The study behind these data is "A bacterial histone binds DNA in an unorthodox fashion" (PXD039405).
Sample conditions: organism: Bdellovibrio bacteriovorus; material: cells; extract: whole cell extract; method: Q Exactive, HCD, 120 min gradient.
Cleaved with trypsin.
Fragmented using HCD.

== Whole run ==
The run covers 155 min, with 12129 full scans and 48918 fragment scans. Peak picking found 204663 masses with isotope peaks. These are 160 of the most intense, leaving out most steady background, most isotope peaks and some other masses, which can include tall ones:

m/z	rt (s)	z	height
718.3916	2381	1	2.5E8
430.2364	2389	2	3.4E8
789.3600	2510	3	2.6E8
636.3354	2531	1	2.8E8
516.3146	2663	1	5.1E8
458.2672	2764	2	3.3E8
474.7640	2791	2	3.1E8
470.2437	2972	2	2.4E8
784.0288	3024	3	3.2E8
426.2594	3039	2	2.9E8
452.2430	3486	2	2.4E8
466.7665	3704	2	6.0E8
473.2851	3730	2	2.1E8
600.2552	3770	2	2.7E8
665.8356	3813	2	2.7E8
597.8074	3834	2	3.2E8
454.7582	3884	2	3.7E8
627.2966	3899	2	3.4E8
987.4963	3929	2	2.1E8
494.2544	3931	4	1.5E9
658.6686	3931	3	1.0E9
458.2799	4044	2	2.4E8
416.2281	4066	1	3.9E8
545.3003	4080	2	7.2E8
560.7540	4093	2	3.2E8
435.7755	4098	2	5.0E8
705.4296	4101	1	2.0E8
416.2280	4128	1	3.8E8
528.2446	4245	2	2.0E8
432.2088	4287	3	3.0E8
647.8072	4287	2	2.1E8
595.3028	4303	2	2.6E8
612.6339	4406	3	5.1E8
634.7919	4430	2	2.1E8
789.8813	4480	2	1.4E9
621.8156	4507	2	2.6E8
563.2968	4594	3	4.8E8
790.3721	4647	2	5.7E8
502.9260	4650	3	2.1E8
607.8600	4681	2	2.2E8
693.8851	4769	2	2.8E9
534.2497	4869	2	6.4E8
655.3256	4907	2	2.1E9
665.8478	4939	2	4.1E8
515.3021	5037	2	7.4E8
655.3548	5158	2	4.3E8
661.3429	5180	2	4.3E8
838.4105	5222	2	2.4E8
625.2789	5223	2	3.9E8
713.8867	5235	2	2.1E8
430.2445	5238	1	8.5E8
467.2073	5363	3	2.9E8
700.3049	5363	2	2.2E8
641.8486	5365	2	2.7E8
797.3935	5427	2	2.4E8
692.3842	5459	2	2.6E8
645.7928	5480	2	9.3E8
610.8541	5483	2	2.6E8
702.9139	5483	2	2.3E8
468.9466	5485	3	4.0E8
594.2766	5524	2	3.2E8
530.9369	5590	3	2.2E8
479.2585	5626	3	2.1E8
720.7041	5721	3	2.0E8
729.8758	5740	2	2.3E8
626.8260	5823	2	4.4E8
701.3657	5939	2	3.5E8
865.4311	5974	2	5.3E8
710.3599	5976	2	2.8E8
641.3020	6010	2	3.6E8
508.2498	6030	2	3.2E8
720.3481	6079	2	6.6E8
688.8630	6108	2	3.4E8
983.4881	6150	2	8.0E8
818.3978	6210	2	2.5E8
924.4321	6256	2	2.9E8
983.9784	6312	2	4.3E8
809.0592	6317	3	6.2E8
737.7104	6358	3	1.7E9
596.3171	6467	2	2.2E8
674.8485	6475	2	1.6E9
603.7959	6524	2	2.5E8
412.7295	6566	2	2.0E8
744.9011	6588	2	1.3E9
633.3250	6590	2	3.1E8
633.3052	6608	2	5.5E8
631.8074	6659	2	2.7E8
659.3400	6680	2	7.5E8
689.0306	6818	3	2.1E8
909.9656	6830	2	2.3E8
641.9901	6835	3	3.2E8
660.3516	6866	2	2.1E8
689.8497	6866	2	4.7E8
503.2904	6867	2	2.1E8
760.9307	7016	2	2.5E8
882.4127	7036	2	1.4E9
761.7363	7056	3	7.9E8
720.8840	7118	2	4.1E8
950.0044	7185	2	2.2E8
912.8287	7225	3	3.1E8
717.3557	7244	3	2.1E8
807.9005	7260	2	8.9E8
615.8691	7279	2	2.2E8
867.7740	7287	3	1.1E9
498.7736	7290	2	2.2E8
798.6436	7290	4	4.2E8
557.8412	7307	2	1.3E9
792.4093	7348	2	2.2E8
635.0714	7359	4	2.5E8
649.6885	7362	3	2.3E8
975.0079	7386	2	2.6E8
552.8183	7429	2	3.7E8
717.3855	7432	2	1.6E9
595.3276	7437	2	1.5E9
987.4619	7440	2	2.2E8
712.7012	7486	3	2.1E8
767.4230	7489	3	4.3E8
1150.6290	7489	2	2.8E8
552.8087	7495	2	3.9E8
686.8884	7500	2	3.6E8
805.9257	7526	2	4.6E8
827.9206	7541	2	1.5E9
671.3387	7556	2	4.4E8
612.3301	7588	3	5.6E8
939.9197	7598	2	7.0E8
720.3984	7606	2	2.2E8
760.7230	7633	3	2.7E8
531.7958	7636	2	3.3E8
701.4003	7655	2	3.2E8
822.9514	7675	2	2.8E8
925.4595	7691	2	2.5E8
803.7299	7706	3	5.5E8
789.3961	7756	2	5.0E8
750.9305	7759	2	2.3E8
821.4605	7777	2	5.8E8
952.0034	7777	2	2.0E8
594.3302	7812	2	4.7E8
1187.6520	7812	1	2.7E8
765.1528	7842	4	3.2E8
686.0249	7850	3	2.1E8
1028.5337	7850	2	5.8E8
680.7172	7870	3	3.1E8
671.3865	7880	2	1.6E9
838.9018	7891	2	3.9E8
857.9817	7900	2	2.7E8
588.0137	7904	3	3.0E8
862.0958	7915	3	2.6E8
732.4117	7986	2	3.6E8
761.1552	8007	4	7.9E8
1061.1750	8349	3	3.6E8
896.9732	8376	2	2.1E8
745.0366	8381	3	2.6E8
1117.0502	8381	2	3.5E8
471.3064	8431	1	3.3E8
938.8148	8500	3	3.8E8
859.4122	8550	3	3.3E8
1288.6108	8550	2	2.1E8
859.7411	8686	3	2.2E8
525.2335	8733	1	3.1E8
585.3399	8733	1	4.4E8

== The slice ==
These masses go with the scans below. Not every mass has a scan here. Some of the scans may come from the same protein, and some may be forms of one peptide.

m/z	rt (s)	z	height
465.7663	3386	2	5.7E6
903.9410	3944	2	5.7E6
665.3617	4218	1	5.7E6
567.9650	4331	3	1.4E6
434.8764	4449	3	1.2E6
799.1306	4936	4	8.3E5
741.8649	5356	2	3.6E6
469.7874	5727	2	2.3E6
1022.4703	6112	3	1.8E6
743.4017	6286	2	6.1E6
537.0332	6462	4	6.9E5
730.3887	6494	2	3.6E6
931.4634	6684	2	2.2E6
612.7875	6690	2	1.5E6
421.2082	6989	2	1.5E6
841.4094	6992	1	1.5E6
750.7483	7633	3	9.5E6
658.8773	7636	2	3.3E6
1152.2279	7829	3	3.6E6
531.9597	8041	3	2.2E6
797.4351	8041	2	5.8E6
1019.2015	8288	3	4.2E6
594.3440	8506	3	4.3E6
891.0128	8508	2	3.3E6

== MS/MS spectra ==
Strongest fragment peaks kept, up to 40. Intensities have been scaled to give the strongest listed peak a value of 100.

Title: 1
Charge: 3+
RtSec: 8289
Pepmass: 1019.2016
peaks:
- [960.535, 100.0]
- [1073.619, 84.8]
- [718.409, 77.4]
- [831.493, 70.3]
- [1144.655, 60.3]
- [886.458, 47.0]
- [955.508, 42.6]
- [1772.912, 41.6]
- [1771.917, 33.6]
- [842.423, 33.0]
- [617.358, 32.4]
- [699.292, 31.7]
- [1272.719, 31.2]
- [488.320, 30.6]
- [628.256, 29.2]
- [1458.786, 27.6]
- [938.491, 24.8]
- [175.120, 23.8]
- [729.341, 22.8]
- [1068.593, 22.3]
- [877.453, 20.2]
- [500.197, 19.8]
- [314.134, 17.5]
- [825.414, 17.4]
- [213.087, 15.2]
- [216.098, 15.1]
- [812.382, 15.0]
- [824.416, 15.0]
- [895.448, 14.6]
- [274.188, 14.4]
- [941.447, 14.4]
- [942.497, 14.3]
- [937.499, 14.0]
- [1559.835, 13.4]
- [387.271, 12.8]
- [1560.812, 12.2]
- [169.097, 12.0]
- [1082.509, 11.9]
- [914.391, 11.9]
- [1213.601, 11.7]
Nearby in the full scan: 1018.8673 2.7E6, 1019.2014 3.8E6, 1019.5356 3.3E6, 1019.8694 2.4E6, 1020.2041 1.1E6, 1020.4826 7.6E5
Best hit: LGVNTEDLLISQPDTGEQALEITETLVR picked at isotope +1 [high, 99%]
From: Protein RecA (recA, P62212)
What each peak is:
y8+ 960.535
y9+ 1073.619
y6+ 718.409
y7+ 831.493
y10+ 1144.655
y16++ 886.458
b9+ 955.508
y16+ 13C 1772.912
y16+ 1771.917
b8+ 842.423
y5+ 617.358
y11+ 1272.719
y4+ 488.320
internal PDTGEQ 628.256
y13+ 1458.786
b9-NH3+ 938.491
y1+ 175.120
b7+ 729.341
b10+ 1068.593
y16-H2O++ 877.453
internal PDTGE 500.197
internal PDT 314.134
b8-H2O+ 13C 825.414
internal PD 213.087
internal NT 216.098
b8-H2O+ 824.416
y2+ 274.188
b9-H2O+ 937.499
y14+ 1559.835
y3+ 387.271

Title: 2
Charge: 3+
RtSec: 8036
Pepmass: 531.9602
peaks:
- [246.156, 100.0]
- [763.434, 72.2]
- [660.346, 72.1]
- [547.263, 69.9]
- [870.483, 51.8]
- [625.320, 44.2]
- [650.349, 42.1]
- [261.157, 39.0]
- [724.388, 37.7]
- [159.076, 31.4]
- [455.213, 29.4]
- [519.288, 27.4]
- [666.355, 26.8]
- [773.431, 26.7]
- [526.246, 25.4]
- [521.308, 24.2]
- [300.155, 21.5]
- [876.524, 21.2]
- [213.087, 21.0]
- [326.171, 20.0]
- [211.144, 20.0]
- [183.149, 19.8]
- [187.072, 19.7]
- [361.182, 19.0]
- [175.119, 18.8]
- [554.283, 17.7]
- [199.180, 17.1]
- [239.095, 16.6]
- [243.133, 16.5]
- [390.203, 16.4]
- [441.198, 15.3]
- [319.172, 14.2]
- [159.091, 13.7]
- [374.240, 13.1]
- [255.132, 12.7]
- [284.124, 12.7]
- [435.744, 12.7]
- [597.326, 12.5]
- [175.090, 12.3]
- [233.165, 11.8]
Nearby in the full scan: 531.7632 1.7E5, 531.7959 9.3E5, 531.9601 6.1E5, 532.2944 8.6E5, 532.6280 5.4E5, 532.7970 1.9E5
Best hit: APDIEVVPLIWDAR [high, 98%]
From: UgpQ protein (ugpQ, Q6MJG0)
What each peak is:
y2+ 246.156
y5+ 660.346
y4+ 547.263
y7+ 870.483
b6+ 625.320
b7+ 724.388
internal DA-CO 159.076
internal PDIE 455.213
y6+ 773.431
b5+ 526.246
internal PD 213.087
internal PDI 326.171
internal PL 211.144
internal PL-CO 183.149
internal DA 187.072
y3+ 361.182
y1+ 175.119
internal PDIEV 554.283
internal IE 243.133
immonium W 159.091
b3+ 284.124
y7++ 435.744
a6+ 597.326

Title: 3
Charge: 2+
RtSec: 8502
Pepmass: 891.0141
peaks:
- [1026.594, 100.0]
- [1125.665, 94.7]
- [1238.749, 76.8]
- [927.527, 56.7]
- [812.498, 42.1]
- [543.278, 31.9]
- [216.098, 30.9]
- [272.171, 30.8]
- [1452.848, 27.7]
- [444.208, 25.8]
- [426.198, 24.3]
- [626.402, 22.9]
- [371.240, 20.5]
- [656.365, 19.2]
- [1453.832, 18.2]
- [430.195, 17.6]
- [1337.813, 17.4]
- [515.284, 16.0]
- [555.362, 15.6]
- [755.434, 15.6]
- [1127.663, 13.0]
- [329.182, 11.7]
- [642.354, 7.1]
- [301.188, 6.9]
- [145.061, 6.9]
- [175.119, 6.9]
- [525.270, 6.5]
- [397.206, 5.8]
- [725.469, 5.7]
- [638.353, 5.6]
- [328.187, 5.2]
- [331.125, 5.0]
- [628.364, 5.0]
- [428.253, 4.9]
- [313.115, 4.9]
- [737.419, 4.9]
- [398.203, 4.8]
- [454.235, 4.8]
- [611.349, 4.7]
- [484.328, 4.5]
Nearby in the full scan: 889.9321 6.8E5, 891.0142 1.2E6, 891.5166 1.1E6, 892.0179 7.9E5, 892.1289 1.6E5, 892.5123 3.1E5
Best hit: SGAIDVLVVDSVAALVPR [high, 99%]
From: Protein RecA (recA, P62212)
What each peak is:
y10+ 1026.594
y11+ 1125.665
y12+ 1238.749
y9+ 927.527
y8+ 812.498
b6+ 543.278
b3+ 216.098
y2+ 272.171
y14+ 1452.848
b5+ 444.208
b5-H2O+ 426.198
y6+ 626.402
y3+ 371.240
b7+ 656.365
y13+ 1337.813
a6+ 515.284
y5+ 555.362
b8+ 755.434
b4+ 329.182
a4+ 301.188
b2+ 145.061
y1+ 175.119
b6-H2O+ 525.270
y7+ 725.469
b7-H2O+ 638.353
internal IDV 328.187
a7+ 628.364
b8-H2O+ 737.419
y4+ 484.328

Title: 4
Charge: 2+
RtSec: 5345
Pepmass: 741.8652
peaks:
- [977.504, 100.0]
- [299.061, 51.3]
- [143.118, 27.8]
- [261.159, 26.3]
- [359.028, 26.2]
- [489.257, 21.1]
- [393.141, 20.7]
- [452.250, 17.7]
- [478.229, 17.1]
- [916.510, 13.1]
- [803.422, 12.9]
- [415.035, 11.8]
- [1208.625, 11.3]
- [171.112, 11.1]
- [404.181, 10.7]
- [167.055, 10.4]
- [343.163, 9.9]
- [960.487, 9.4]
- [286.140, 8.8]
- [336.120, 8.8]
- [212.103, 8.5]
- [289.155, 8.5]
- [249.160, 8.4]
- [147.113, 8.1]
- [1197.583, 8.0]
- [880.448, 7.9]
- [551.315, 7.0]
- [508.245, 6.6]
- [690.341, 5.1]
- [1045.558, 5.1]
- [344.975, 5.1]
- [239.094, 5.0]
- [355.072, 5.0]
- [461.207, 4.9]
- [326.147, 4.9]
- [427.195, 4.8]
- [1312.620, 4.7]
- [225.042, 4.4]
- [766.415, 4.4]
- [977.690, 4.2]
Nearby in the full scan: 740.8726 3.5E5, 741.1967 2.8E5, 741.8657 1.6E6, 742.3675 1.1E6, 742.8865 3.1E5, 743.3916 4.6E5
Best hit: GIDGYPNNTVASFK [high, 99%]
From: UgpQ protein (ugpQ, Q6MJG0)
What each peak is:
y9+ 977.504
a2+ 143.118
y9++ 489.257
y4+ 452.250
b2+ 171.112
b4+ 343.163
y9-NH3+ 960.487
b3+ 286.140
internal DGY 336.120
internal PN 212.103
y1+ 147.113
y11+ 1197.583
y8+ 880.448
y5+ 551.315
internal PNN 326.147
internal PNNT 427.195
y12+ 1312.620
y7+ 766.415

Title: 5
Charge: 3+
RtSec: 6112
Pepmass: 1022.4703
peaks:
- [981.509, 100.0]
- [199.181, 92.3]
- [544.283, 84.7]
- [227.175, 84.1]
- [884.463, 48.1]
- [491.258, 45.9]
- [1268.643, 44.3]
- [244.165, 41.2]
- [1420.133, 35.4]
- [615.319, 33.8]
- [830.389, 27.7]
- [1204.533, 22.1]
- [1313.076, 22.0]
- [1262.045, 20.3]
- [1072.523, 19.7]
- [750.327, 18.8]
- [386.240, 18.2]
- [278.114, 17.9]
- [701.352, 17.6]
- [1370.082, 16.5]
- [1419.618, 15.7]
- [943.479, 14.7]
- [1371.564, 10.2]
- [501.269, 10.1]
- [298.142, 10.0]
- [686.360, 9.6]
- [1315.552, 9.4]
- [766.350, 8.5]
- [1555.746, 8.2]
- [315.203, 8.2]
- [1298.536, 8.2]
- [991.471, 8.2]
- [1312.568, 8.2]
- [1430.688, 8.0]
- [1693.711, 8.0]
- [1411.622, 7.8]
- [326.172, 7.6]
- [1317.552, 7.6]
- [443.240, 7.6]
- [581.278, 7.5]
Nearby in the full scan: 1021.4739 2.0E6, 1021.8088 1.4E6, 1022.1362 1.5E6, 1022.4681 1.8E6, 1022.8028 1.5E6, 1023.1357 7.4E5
Best hit: LLVDTNGNNGEDHEGTEPTEIEAEDAAPK [fairly high, 90%]
From: a variant or close relative of Protein RecA (recA, P62212)
What each peak is:
a2+ 199.181
b2+ 227.175
y2+ 244.165
y27++ 1420.133
y8+ 830.389
y25++ 1313.076
y10+ 1072.523
y4+ 386.240
y7+ 701.352
y9+ 943.479
y5+ 501.269
y3+ 315.203
b27++ 1411.622

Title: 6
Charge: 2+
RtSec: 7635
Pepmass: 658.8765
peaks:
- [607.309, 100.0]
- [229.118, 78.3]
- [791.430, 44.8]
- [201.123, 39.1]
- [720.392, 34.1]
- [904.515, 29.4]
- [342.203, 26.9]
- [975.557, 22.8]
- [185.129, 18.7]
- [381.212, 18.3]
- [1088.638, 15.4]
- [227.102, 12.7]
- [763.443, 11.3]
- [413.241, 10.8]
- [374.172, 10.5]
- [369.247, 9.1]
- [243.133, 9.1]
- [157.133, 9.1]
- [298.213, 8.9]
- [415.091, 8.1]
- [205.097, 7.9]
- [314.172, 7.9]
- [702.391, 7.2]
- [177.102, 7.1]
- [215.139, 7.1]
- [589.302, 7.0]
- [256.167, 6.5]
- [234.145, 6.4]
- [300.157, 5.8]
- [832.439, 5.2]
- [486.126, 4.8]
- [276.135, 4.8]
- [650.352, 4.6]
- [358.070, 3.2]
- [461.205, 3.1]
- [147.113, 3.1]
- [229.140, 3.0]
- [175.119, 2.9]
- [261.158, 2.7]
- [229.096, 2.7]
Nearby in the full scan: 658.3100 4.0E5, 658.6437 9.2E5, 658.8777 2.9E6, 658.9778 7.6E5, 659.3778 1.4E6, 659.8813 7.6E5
Best hit: VELALALPEFSK [high, 99%]
From: Sulfatase N-terminal domain-containing protein (Bd0476, Q6MQJ0)
What each peak is:
y5+ 607.309
b2+ 229.118
y7+ 791.430
a2+ 201.123
y6+ 720.392
y8+ 904.515
b3+ 342.203
y9+ 975.557
internal LA 185.129
y3+ 381.212
y10+ 1088.638
internal PE 227.102
b4+ 413.241
internal PEF 374.172
internal LALA 369.247
internal EL 243.133
internal LA-CO 157.133
internal LAL 298.213
internal ELA 314.172
internal EL-CO 215.139
y5-H2O+ 589.302
internal ALA 256.167
y2+ 234.145
internal PEFS 461.205
y1+ 147.113

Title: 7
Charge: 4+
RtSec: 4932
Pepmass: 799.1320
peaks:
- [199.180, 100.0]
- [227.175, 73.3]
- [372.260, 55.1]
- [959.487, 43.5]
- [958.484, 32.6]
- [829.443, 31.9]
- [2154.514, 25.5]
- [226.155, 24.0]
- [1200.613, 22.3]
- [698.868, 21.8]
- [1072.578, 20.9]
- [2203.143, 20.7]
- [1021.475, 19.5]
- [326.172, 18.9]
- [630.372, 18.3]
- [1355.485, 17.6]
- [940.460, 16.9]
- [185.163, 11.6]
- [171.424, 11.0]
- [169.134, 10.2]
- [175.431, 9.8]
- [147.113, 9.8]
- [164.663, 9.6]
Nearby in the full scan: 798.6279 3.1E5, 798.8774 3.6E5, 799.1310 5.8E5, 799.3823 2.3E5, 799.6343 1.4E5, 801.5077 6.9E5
Best hit: LLVDTNGNNGEDHEGTEPVEIEAEDAAPKK picked at isotope +2 [low, 55%]; alternatively something unlisted [low, 45%]
From: Protein RecA (recA, P62212), if the peptide is right
What each peak is:
a2+ 199.180
b2+ 227.175
y3+ 372.260
y9+ 13C 959.487
y9+ 958.484
y8+ 829.443
internal PK 226.155
y11+ 1200.613
y13++ 698.868
internal EPV 326.172
y1+ 147.113

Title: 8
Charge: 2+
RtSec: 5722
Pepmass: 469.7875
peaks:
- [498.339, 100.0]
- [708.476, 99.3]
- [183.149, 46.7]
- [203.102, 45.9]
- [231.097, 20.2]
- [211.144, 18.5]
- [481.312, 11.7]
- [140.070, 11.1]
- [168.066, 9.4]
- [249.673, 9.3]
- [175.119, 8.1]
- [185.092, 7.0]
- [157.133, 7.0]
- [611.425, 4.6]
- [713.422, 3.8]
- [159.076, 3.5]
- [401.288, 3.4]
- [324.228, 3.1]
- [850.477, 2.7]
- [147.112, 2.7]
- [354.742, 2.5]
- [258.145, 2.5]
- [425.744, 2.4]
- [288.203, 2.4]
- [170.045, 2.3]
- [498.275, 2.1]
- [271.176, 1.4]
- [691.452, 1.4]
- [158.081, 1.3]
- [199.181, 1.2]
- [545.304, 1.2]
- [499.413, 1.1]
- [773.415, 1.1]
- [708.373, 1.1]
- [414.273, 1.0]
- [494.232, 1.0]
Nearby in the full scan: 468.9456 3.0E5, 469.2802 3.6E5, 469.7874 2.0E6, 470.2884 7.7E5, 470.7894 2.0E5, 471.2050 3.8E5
Best hit: TEPIPLLR [high, 99%]
From: UgpQ protein (ugpQ, Q6MJG0)
What each peak is:
y4+ 498.339
y6+ 708.476
internal PI-CO 183.149
a2+ 203.102
b2+ 231.097
internal PI 211.144
y4-NH3+ 481.312
y4++ 249.673
y1+ 175.119
y5+ 611.425
y3+ 401.288
internal IPL 324.228
y6++ 354.742
y2+ 288.203
y2-NH3+ 271.176
y6-NH3+ 691.452

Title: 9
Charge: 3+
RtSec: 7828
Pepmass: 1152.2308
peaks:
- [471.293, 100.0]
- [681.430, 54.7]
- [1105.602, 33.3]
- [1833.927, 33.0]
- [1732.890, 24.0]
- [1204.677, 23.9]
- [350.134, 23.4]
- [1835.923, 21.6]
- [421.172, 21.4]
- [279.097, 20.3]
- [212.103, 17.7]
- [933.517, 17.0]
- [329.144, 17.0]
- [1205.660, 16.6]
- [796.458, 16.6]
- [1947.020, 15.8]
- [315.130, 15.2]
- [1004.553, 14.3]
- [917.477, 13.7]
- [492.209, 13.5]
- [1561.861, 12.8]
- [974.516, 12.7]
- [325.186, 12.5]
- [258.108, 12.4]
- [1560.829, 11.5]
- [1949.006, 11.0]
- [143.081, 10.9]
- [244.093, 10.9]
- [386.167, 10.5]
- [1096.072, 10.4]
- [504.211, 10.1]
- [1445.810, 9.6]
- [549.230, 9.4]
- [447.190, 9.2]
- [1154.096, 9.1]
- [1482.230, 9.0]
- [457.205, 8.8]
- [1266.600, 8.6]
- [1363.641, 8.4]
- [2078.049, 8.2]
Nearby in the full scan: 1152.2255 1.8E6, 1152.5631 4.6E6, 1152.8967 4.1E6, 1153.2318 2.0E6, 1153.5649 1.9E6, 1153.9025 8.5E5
Best hit: AAYDAGADTAELDLMITGDDQIVTAHDPIPNIK [high, 98%]
From: UgpQ protein (ugpQ, Q6MJG0)
What each peak is:
y4+ 471.293
y6+ 681.430
y10+ 1105.602
y17+ 1833.927
y16+ 1732.890
y11+ 1204.677
internal AYD 350.134
b4+ 421.172
internal YD 279.097
internal PN 212.103
y8+ 933.517
y7+ 796.458
y18+ 1947.020
internal DAGA 315.130
y9+ 1004.553
y17++ 917.477
b5+ 492.209
internal IPN 325.186
y14+ 1560.829
b2+ 143.081
internal DQ 244.093
y20++ 1096.072
y13+ 1445.810
b6+ 549.230
y28++ 1482.230
y19+ 2078.049

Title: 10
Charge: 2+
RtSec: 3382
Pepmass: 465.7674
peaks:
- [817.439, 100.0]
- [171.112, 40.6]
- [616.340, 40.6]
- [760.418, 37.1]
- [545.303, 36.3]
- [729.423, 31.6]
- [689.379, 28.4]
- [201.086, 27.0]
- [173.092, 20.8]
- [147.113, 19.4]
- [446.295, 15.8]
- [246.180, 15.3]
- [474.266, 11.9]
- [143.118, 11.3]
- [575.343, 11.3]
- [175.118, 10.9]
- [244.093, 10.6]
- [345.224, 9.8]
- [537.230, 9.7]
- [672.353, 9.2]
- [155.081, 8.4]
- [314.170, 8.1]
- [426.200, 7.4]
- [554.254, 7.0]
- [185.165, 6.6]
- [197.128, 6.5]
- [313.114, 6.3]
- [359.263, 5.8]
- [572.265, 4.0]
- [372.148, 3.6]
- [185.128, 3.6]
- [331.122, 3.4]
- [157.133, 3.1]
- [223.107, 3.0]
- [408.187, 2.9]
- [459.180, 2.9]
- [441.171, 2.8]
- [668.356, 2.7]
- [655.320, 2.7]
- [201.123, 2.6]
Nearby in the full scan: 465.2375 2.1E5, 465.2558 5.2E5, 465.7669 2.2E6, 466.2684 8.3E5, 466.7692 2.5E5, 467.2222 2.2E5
Best hit: LGANESLVK [high, 99%]
From: Protein RecA (recA, P62212)
What each peak is:
y8+ 817.439
b2+ 171.112
y7+ 760.418
y6+ 689.379
y1+ 147.113
y4+ 446.295
y2+ 246.180
a2+ 143.118
y5+ 575.343
internal NE 244.093
y6-NH3+ 672.353
b6-H2O+ 554.254
internal NES-H2O 313.114
y3+ 359.263
b6+ 572.265
internal GANE 372.148
internal NES 331.122
internal SL 201.123

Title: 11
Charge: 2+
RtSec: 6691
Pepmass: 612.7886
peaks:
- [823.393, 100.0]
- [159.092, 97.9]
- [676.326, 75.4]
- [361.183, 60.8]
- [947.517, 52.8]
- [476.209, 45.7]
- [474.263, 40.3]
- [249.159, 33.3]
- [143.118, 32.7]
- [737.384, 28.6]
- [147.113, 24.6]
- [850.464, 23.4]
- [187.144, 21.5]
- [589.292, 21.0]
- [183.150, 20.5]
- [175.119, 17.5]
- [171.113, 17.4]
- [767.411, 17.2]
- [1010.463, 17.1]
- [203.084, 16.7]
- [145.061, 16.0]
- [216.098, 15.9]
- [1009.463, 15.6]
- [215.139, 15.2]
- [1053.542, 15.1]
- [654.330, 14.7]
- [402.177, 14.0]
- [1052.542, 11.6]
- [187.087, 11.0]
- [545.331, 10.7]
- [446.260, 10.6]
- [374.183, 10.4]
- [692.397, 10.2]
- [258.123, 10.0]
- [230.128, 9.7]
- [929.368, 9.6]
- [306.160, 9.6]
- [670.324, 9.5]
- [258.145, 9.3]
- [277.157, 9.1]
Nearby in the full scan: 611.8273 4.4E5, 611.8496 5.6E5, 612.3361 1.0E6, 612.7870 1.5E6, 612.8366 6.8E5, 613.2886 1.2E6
Best hit: SGAWFSIN(+0.98)GER [high, 99%]
From: Protein RecA (recA, P62212)
What each peak is:
y7+ 823.393
immonium W 159.092
y6+ 676.326
y3+ 361.183
y4+ 476.209
y5+ 589.292
y1+ 175.119
b2+ 145.061
b3+ 216.098
b4+ 402.177
a4+ 374.183
internal AW 258.123
internal AW-CO 230.128

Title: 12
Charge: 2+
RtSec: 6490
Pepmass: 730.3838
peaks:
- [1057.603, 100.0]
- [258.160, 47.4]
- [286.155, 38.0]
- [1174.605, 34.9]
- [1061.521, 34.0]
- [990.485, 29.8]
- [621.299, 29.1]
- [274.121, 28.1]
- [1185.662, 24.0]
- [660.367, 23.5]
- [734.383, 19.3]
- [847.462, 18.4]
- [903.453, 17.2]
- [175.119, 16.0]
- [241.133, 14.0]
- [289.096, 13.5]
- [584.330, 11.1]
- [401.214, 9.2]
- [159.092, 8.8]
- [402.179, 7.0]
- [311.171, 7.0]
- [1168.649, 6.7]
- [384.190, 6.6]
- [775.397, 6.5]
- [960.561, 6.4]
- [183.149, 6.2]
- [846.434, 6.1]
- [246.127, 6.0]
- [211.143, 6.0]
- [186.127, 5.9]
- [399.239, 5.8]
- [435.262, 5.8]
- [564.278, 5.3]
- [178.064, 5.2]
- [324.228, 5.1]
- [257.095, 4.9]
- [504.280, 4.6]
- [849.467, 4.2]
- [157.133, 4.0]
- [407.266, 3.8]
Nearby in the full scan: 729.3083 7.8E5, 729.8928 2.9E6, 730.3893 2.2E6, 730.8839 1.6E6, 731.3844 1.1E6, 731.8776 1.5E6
Best hit: WVIASGADGVITDR [high, 99%]
From: UgpQ protein (ugpQ, Q6MJG0)
What each peak is:
a2+ 258.160
b2+ 286.155
y12+ 1174.605
y11+ 1061.521
y10+ 990.485
y6+ 660.367
y9+ 903.453
y1+ 175.119
immonium W 159.092
y7+ 775.397
y8+ 846.434
b3+ 399.239
y4+ 504.280

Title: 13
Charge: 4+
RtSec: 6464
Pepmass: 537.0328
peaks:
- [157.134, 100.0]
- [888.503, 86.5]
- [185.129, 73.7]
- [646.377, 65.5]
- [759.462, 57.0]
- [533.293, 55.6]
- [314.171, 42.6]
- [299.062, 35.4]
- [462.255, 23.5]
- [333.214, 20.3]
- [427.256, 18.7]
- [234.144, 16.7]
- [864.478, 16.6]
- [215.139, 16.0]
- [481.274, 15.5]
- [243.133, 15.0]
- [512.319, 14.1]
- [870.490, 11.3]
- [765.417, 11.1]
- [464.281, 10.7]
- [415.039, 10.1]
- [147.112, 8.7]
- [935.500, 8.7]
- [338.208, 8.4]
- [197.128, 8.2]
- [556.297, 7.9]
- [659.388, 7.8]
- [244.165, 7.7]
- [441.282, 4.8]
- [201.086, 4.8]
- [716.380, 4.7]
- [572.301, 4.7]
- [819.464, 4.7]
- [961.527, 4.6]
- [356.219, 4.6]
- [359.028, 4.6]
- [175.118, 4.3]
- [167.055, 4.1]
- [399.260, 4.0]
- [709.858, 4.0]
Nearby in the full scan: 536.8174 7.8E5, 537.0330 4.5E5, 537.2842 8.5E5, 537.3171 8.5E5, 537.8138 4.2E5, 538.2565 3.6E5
Best hit: KGGVVAFVDAEHALDINYAR [fairly high, 90%]
From: Protein RecA (recA, P62212)
What each peak is:
b6+ 512.319
y8+ 935.500
b7+ 659.388
b5+ 441.282
y1+ 175.118
Another precursor seems to contribute: ALELLAEVSK/2 at m/z 536.82, with y1+ 147.112, b2+ 185.129, y2+ 234.144, b3+ 314.171, y3+ 333.214, b4+ 427.256, y4+ 462.255, y5+ 533.293, y6+ 646.377, y7+ 759.462, y8+ 888.503

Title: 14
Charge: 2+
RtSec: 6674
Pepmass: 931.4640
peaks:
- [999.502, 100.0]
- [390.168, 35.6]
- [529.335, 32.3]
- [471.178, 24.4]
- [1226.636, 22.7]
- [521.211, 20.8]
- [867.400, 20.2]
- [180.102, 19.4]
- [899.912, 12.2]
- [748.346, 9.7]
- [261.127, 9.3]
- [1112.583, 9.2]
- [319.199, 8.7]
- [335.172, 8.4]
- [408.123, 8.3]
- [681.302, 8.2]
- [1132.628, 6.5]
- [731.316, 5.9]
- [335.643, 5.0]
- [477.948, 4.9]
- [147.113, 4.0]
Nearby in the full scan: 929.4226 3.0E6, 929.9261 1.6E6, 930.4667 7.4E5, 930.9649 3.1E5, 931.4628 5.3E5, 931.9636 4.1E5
Best hit: no peptide assigned
Seems to contain ions of: IM(+15.99)EMLNIPEDEPITAK/2 at m/z 930.47, with y1+ 147.113, b2+ 261.127, y3+ 319.199, b3+ 390.168, b4+ 521.211, y5+ 529.335, y9+ 999.502, y10+ 1112.583

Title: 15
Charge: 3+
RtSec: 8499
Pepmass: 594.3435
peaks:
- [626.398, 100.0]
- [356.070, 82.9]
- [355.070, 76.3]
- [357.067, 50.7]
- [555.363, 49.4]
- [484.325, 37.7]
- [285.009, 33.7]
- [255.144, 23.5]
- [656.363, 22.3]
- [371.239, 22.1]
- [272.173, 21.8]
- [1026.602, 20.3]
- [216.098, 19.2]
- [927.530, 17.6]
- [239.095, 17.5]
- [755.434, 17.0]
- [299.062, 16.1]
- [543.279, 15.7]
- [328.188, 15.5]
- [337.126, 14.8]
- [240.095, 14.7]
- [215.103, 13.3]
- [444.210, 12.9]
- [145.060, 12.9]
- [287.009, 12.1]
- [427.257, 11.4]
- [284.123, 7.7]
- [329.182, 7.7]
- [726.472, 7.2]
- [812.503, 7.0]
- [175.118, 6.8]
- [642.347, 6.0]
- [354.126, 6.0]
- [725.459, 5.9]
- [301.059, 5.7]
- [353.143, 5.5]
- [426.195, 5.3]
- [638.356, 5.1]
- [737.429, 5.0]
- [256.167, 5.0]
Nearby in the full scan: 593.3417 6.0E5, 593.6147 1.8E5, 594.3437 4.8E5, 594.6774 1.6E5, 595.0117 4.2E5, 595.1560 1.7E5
Same neutral mass as scan 3, at another charge and at about the same time. Shared peaks include scan 3's y3+, y4+, y5+, y6+, y7+, y8+, y9+ and y10+.
Best hit: SGAIDVLVVDSVAALVPR [high, 99%]
From: Protein RecA (recA, P62212)
What each peak is:
y6+ 626.398
y5+ 555.363
y4+ 484.325
y2-NH3+ 255.144
b7+ 656.363
y3+ 371.239
y2+ 272.173
y10+ 1026.602
b3+ 216.098
y9+ 927.530
b8+ 755.434
b6+ 543.279
internal IDV 328.188
internal DV 215.103
b5+ 444.210
b2+ 145.060
internal DVLV 427.257
b4+ 329.182
y8+ 812.503
y1+ 175.118
y7+ 725.459
b5-H2O+ 426.195
b7-H2O+ 638.356
b8-H2O+ 737.429
internal AAL 256.167

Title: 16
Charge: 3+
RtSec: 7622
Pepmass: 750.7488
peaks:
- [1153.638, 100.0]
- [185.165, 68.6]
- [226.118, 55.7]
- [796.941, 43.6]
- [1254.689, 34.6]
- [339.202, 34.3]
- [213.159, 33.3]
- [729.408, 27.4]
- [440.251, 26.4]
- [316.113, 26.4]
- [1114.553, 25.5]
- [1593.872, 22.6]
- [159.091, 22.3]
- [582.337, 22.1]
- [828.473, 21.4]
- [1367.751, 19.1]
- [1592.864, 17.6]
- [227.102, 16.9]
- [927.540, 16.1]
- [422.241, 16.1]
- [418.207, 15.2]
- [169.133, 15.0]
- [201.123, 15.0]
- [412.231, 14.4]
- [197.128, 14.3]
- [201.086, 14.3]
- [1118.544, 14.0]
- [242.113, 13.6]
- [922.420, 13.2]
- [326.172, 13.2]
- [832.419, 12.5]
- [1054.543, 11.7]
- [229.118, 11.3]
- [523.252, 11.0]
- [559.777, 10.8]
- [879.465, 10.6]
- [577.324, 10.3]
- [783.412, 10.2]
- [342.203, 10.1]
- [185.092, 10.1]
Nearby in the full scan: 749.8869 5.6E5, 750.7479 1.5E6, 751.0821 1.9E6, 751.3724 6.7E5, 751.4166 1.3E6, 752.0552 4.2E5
Best hit: LVTTGWPQLTPEVVFGLHQK [high, 99%]
From: UgpQ protein (ugpQ, Q6MJG0)
What each peak is:
y10+ 1153.638
a2+ 185.165
internal PQ 226.118
y14++ 796.941
y11+ 1254.689
internal PQL 339.202
b2+ 213.159
y6+ 729.408
internal PQLT 440.251
y14+ 13C 1593.872
immonium W 159.091
y5+ 582.337
y7+ 828.473
y12+ 1367.751
y14+ 1592.864
internal PE 227.102
y8+ 927.540
internal VT 201.123
y3+ 412.231
internal PEV 326.172
internal EV 229.118
y10++ 577.324

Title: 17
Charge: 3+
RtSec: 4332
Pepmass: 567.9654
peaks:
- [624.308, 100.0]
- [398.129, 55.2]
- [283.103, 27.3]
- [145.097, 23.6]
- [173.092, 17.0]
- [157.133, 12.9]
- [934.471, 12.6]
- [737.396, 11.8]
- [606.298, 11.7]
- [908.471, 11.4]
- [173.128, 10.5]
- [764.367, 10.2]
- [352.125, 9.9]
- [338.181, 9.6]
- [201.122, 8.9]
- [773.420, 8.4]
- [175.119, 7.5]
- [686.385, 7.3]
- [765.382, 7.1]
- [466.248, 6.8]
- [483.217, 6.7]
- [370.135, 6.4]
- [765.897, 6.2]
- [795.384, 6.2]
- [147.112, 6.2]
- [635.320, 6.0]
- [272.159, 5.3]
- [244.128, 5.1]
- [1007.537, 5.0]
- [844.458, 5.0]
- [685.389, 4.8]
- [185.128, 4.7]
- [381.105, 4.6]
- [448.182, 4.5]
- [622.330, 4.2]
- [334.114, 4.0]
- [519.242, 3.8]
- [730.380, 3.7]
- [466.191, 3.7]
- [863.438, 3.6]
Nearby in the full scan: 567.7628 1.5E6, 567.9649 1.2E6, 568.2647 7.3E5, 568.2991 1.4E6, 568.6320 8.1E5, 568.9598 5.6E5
Best hit: TAAISNHVLYINEEK [fairly high, 95%]
From: Sulfatase N-terminal domain-containing protein (Bd0476, Q6MQJ0)
What each peak is:
a2+ 145.097
b2+ 173.092
y7+ 908.471
y6+ 795.384
y1+ 147.112
b3+ 244.128
y8+ 1007.537
y4+ 519.242

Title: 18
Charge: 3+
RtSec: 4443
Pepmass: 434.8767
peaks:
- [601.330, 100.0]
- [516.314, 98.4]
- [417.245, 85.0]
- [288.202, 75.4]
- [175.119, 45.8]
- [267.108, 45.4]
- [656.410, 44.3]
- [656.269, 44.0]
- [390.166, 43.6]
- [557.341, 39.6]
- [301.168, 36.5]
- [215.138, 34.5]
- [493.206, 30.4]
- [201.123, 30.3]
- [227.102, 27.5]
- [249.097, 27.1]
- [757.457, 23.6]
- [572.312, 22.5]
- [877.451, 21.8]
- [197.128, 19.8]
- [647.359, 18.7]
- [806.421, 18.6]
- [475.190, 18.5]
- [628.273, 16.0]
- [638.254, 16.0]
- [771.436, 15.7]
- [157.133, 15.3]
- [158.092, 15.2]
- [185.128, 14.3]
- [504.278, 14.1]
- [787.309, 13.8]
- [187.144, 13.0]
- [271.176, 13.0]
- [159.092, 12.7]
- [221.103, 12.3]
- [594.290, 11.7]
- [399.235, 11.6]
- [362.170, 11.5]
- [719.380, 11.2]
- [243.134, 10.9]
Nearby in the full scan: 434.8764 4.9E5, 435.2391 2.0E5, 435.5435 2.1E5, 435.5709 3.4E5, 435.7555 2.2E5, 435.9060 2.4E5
Best hit: EHPEYMVELR [high, 99%]
From: Protein RecA (recA, P62212)
What each peak is:
y4+ 516.314
y3+ 417.245
y2+ 288.202
y1+ 175.119
b2+ 267.108
b5+ 656.269
internal PEY 390.166
internal EL-CO 215.138
b4+ 493.206
internal PE 227.102
b2-H2O+ 249.097
y5+ 647.359
b4-H2O+ 475.190
a5+ 628.273
b5-H2O+ 638.254
y1-NH3+ 158.092
b6+ 787.309
y2-NH3+ 271.176
y3-H2O+ 399.235
internal EL 243.134

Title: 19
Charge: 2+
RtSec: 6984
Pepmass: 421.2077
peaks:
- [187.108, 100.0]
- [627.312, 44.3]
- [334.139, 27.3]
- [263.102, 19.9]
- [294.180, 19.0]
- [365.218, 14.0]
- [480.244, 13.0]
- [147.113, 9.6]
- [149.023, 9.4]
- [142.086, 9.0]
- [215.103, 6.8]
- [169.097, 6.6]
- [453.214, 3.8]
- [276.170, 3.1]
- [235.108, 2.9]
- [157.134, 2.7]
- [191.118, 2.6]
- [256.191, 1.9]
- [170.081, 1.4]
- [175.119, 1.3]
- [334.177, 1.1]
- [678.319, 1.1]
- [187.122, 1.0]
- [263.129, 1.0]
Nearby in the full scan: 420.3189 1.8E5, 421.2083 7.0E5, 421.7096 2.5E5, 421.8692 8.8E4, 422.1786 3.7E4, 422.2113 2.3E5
Best hit: DVFDAFK [high, 99%]
From: UgpQ protein (ugpQ, Q6MJG0)
What each peak is:
a2+ 187.108
y5+ 627.312
internal FDA 334.139
internal FD 263.102
y2+ 294.180
y3+ 365.218
y4+ 480.244
y1+ 147.113
b2+ 215.103
y2-H2O+ 276.170
internal FD-CO 235.108
a3+ 334.177

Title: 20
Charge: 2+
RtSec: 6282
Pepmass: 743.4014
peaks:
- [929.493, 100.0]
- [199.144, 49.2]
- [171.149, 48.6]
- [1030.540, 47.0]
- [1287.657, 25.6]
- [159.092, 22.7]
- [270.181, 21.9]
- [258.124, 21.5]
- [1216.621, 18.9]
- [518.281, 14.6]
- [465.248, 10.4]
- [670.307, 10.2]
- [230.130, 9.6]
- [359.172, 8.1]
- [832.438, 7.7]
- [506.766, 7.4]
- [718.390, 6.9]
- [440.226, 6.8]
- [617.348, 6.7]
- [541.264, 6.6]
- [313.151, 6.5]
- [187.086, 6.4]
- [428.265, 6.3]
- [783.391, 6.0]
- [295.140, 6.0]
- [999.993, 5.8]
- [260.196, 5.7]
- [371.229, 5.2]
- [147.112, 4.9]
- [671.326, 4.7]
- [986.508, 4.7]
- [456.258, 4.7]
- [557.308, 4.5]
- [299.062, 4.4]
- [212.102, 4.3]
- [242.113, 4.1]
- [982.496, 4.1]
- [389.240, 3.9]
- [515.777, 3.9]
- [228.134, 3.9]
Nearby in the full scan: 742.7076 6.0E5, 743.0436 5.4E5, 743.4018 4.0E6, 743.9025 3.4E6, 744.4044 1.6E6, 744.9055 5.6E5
Best hit: VVAWTPNTVEELK [high, 99%]
From: UgpQ protein (ugpQ, Q6MJG0)
What each peak is:
y8+ 929.493
b2+ 199.144
a2+ 171.149
y9+ 1030.540
y11+ 1287.657
immonium W 159.092
b3+ 270.181
internal AW 258.124
y10+ 1216.621
y4+ 518.281
y8++ 465.248
internal PNTVEE 670.307
internal AW-CO 230.130
internal AWT 359.172
y7+ 832.438
y9-H2O++ 506.766
y6+ 718.390
y5+ 617.348
internal PNTVE 541.264
internal TPN 313.151
a4+ 428.265
internal TPN-H2O 295.140
y2+ 260.196
y3-H2O+ 371.229
y1+ 147.112
b4+ 456.258
b5+ 557.308
internal PN 212.102
y3+ 389.240
y9++ 515.777

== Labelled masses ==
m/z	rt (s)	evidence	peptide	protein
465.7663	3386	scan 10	LGANESLVK	recA
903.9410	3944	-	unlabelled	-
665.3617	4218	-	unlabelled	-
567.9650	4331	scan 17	TAAISNHVLYINEEK	Sulfatase N-terminal domain-containing protein (Q6MQJ0)
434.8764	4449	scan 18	EHPEYMVELR	recA
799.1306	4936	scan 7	LLVDTNGNNGEDHEGTEPVEIEAEDAAPKK picked at isotope +2 (uncertain)	recA, if the peptide is right
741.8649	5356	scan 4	GIDGYPNNTVASFK	ugpQ
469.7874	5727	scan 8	TEPIPLLR	ugpQ
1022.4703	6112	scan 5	LLVDTNGNNGEDHEGTEPTEIEAEDAAPK	a variant or close relative of recA
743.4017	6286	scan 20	VVAWTPNTVEELK	ugpQ
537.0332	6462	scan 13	KGGVVAFVDAEHALDINYAR	recA
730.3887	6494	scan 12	WVIASGADGVITDR	ugpQ
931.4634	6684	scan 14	unlabelled	-
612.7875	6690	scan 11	SGAWFSIN(+0.98)GER	recA
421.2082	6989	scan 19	DVFDAFK	ugpQ
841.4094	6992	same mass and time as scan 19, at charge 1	DVFDAFK	ugpQ
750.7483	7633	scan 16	LVTTGWPQLTPEVVFGLHQK	ugpQ
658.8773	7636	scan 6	VELALALPEFSK	Sulfatase N-terminal domain-containing protein (Q6MQJ0)
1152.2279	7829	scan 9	AAYDAGADTAELDLMITGDDQIVTAHDPIPNIK	ugpQ
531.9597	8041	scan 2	APDIEVVPLIWDAR	ugpQ
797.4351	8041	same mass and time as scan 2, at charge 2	APDIEVVPLIWDAR	ugpQ
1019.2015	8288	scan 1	LGVNTEDLLISQPDTGEQALEITETLVR picked at isotope +1	recA
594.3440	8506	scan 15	SGAIDVLVVDSVAALVPR	recA
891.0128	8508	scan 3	SGAIDVLVVDSVAALVPR	recA

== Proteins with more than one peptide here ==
- Scans 1, 3, 5, 10, 11, 13, 15 and 18: 7 peptides of Protein RecA (recA, P62212) or of its close relatives. Scan 7 may belong here too.
- Scans 2, 4, 8, 9, 12, 16, 19 and 20: 8 peptides of UgpQ protein (ugpQ, Q6MJG0). These scans cover residues 59-105, 144-158, 224-237, 250-269 and 273-299 of its 312 residues.
- Scans 6 and 17: 2 peptides of Sulfatase N-terminal domain-containing protein (Bd0476, Q6MQJ0). These scans cover residues 348-362 and 578-589 of its 603 residues.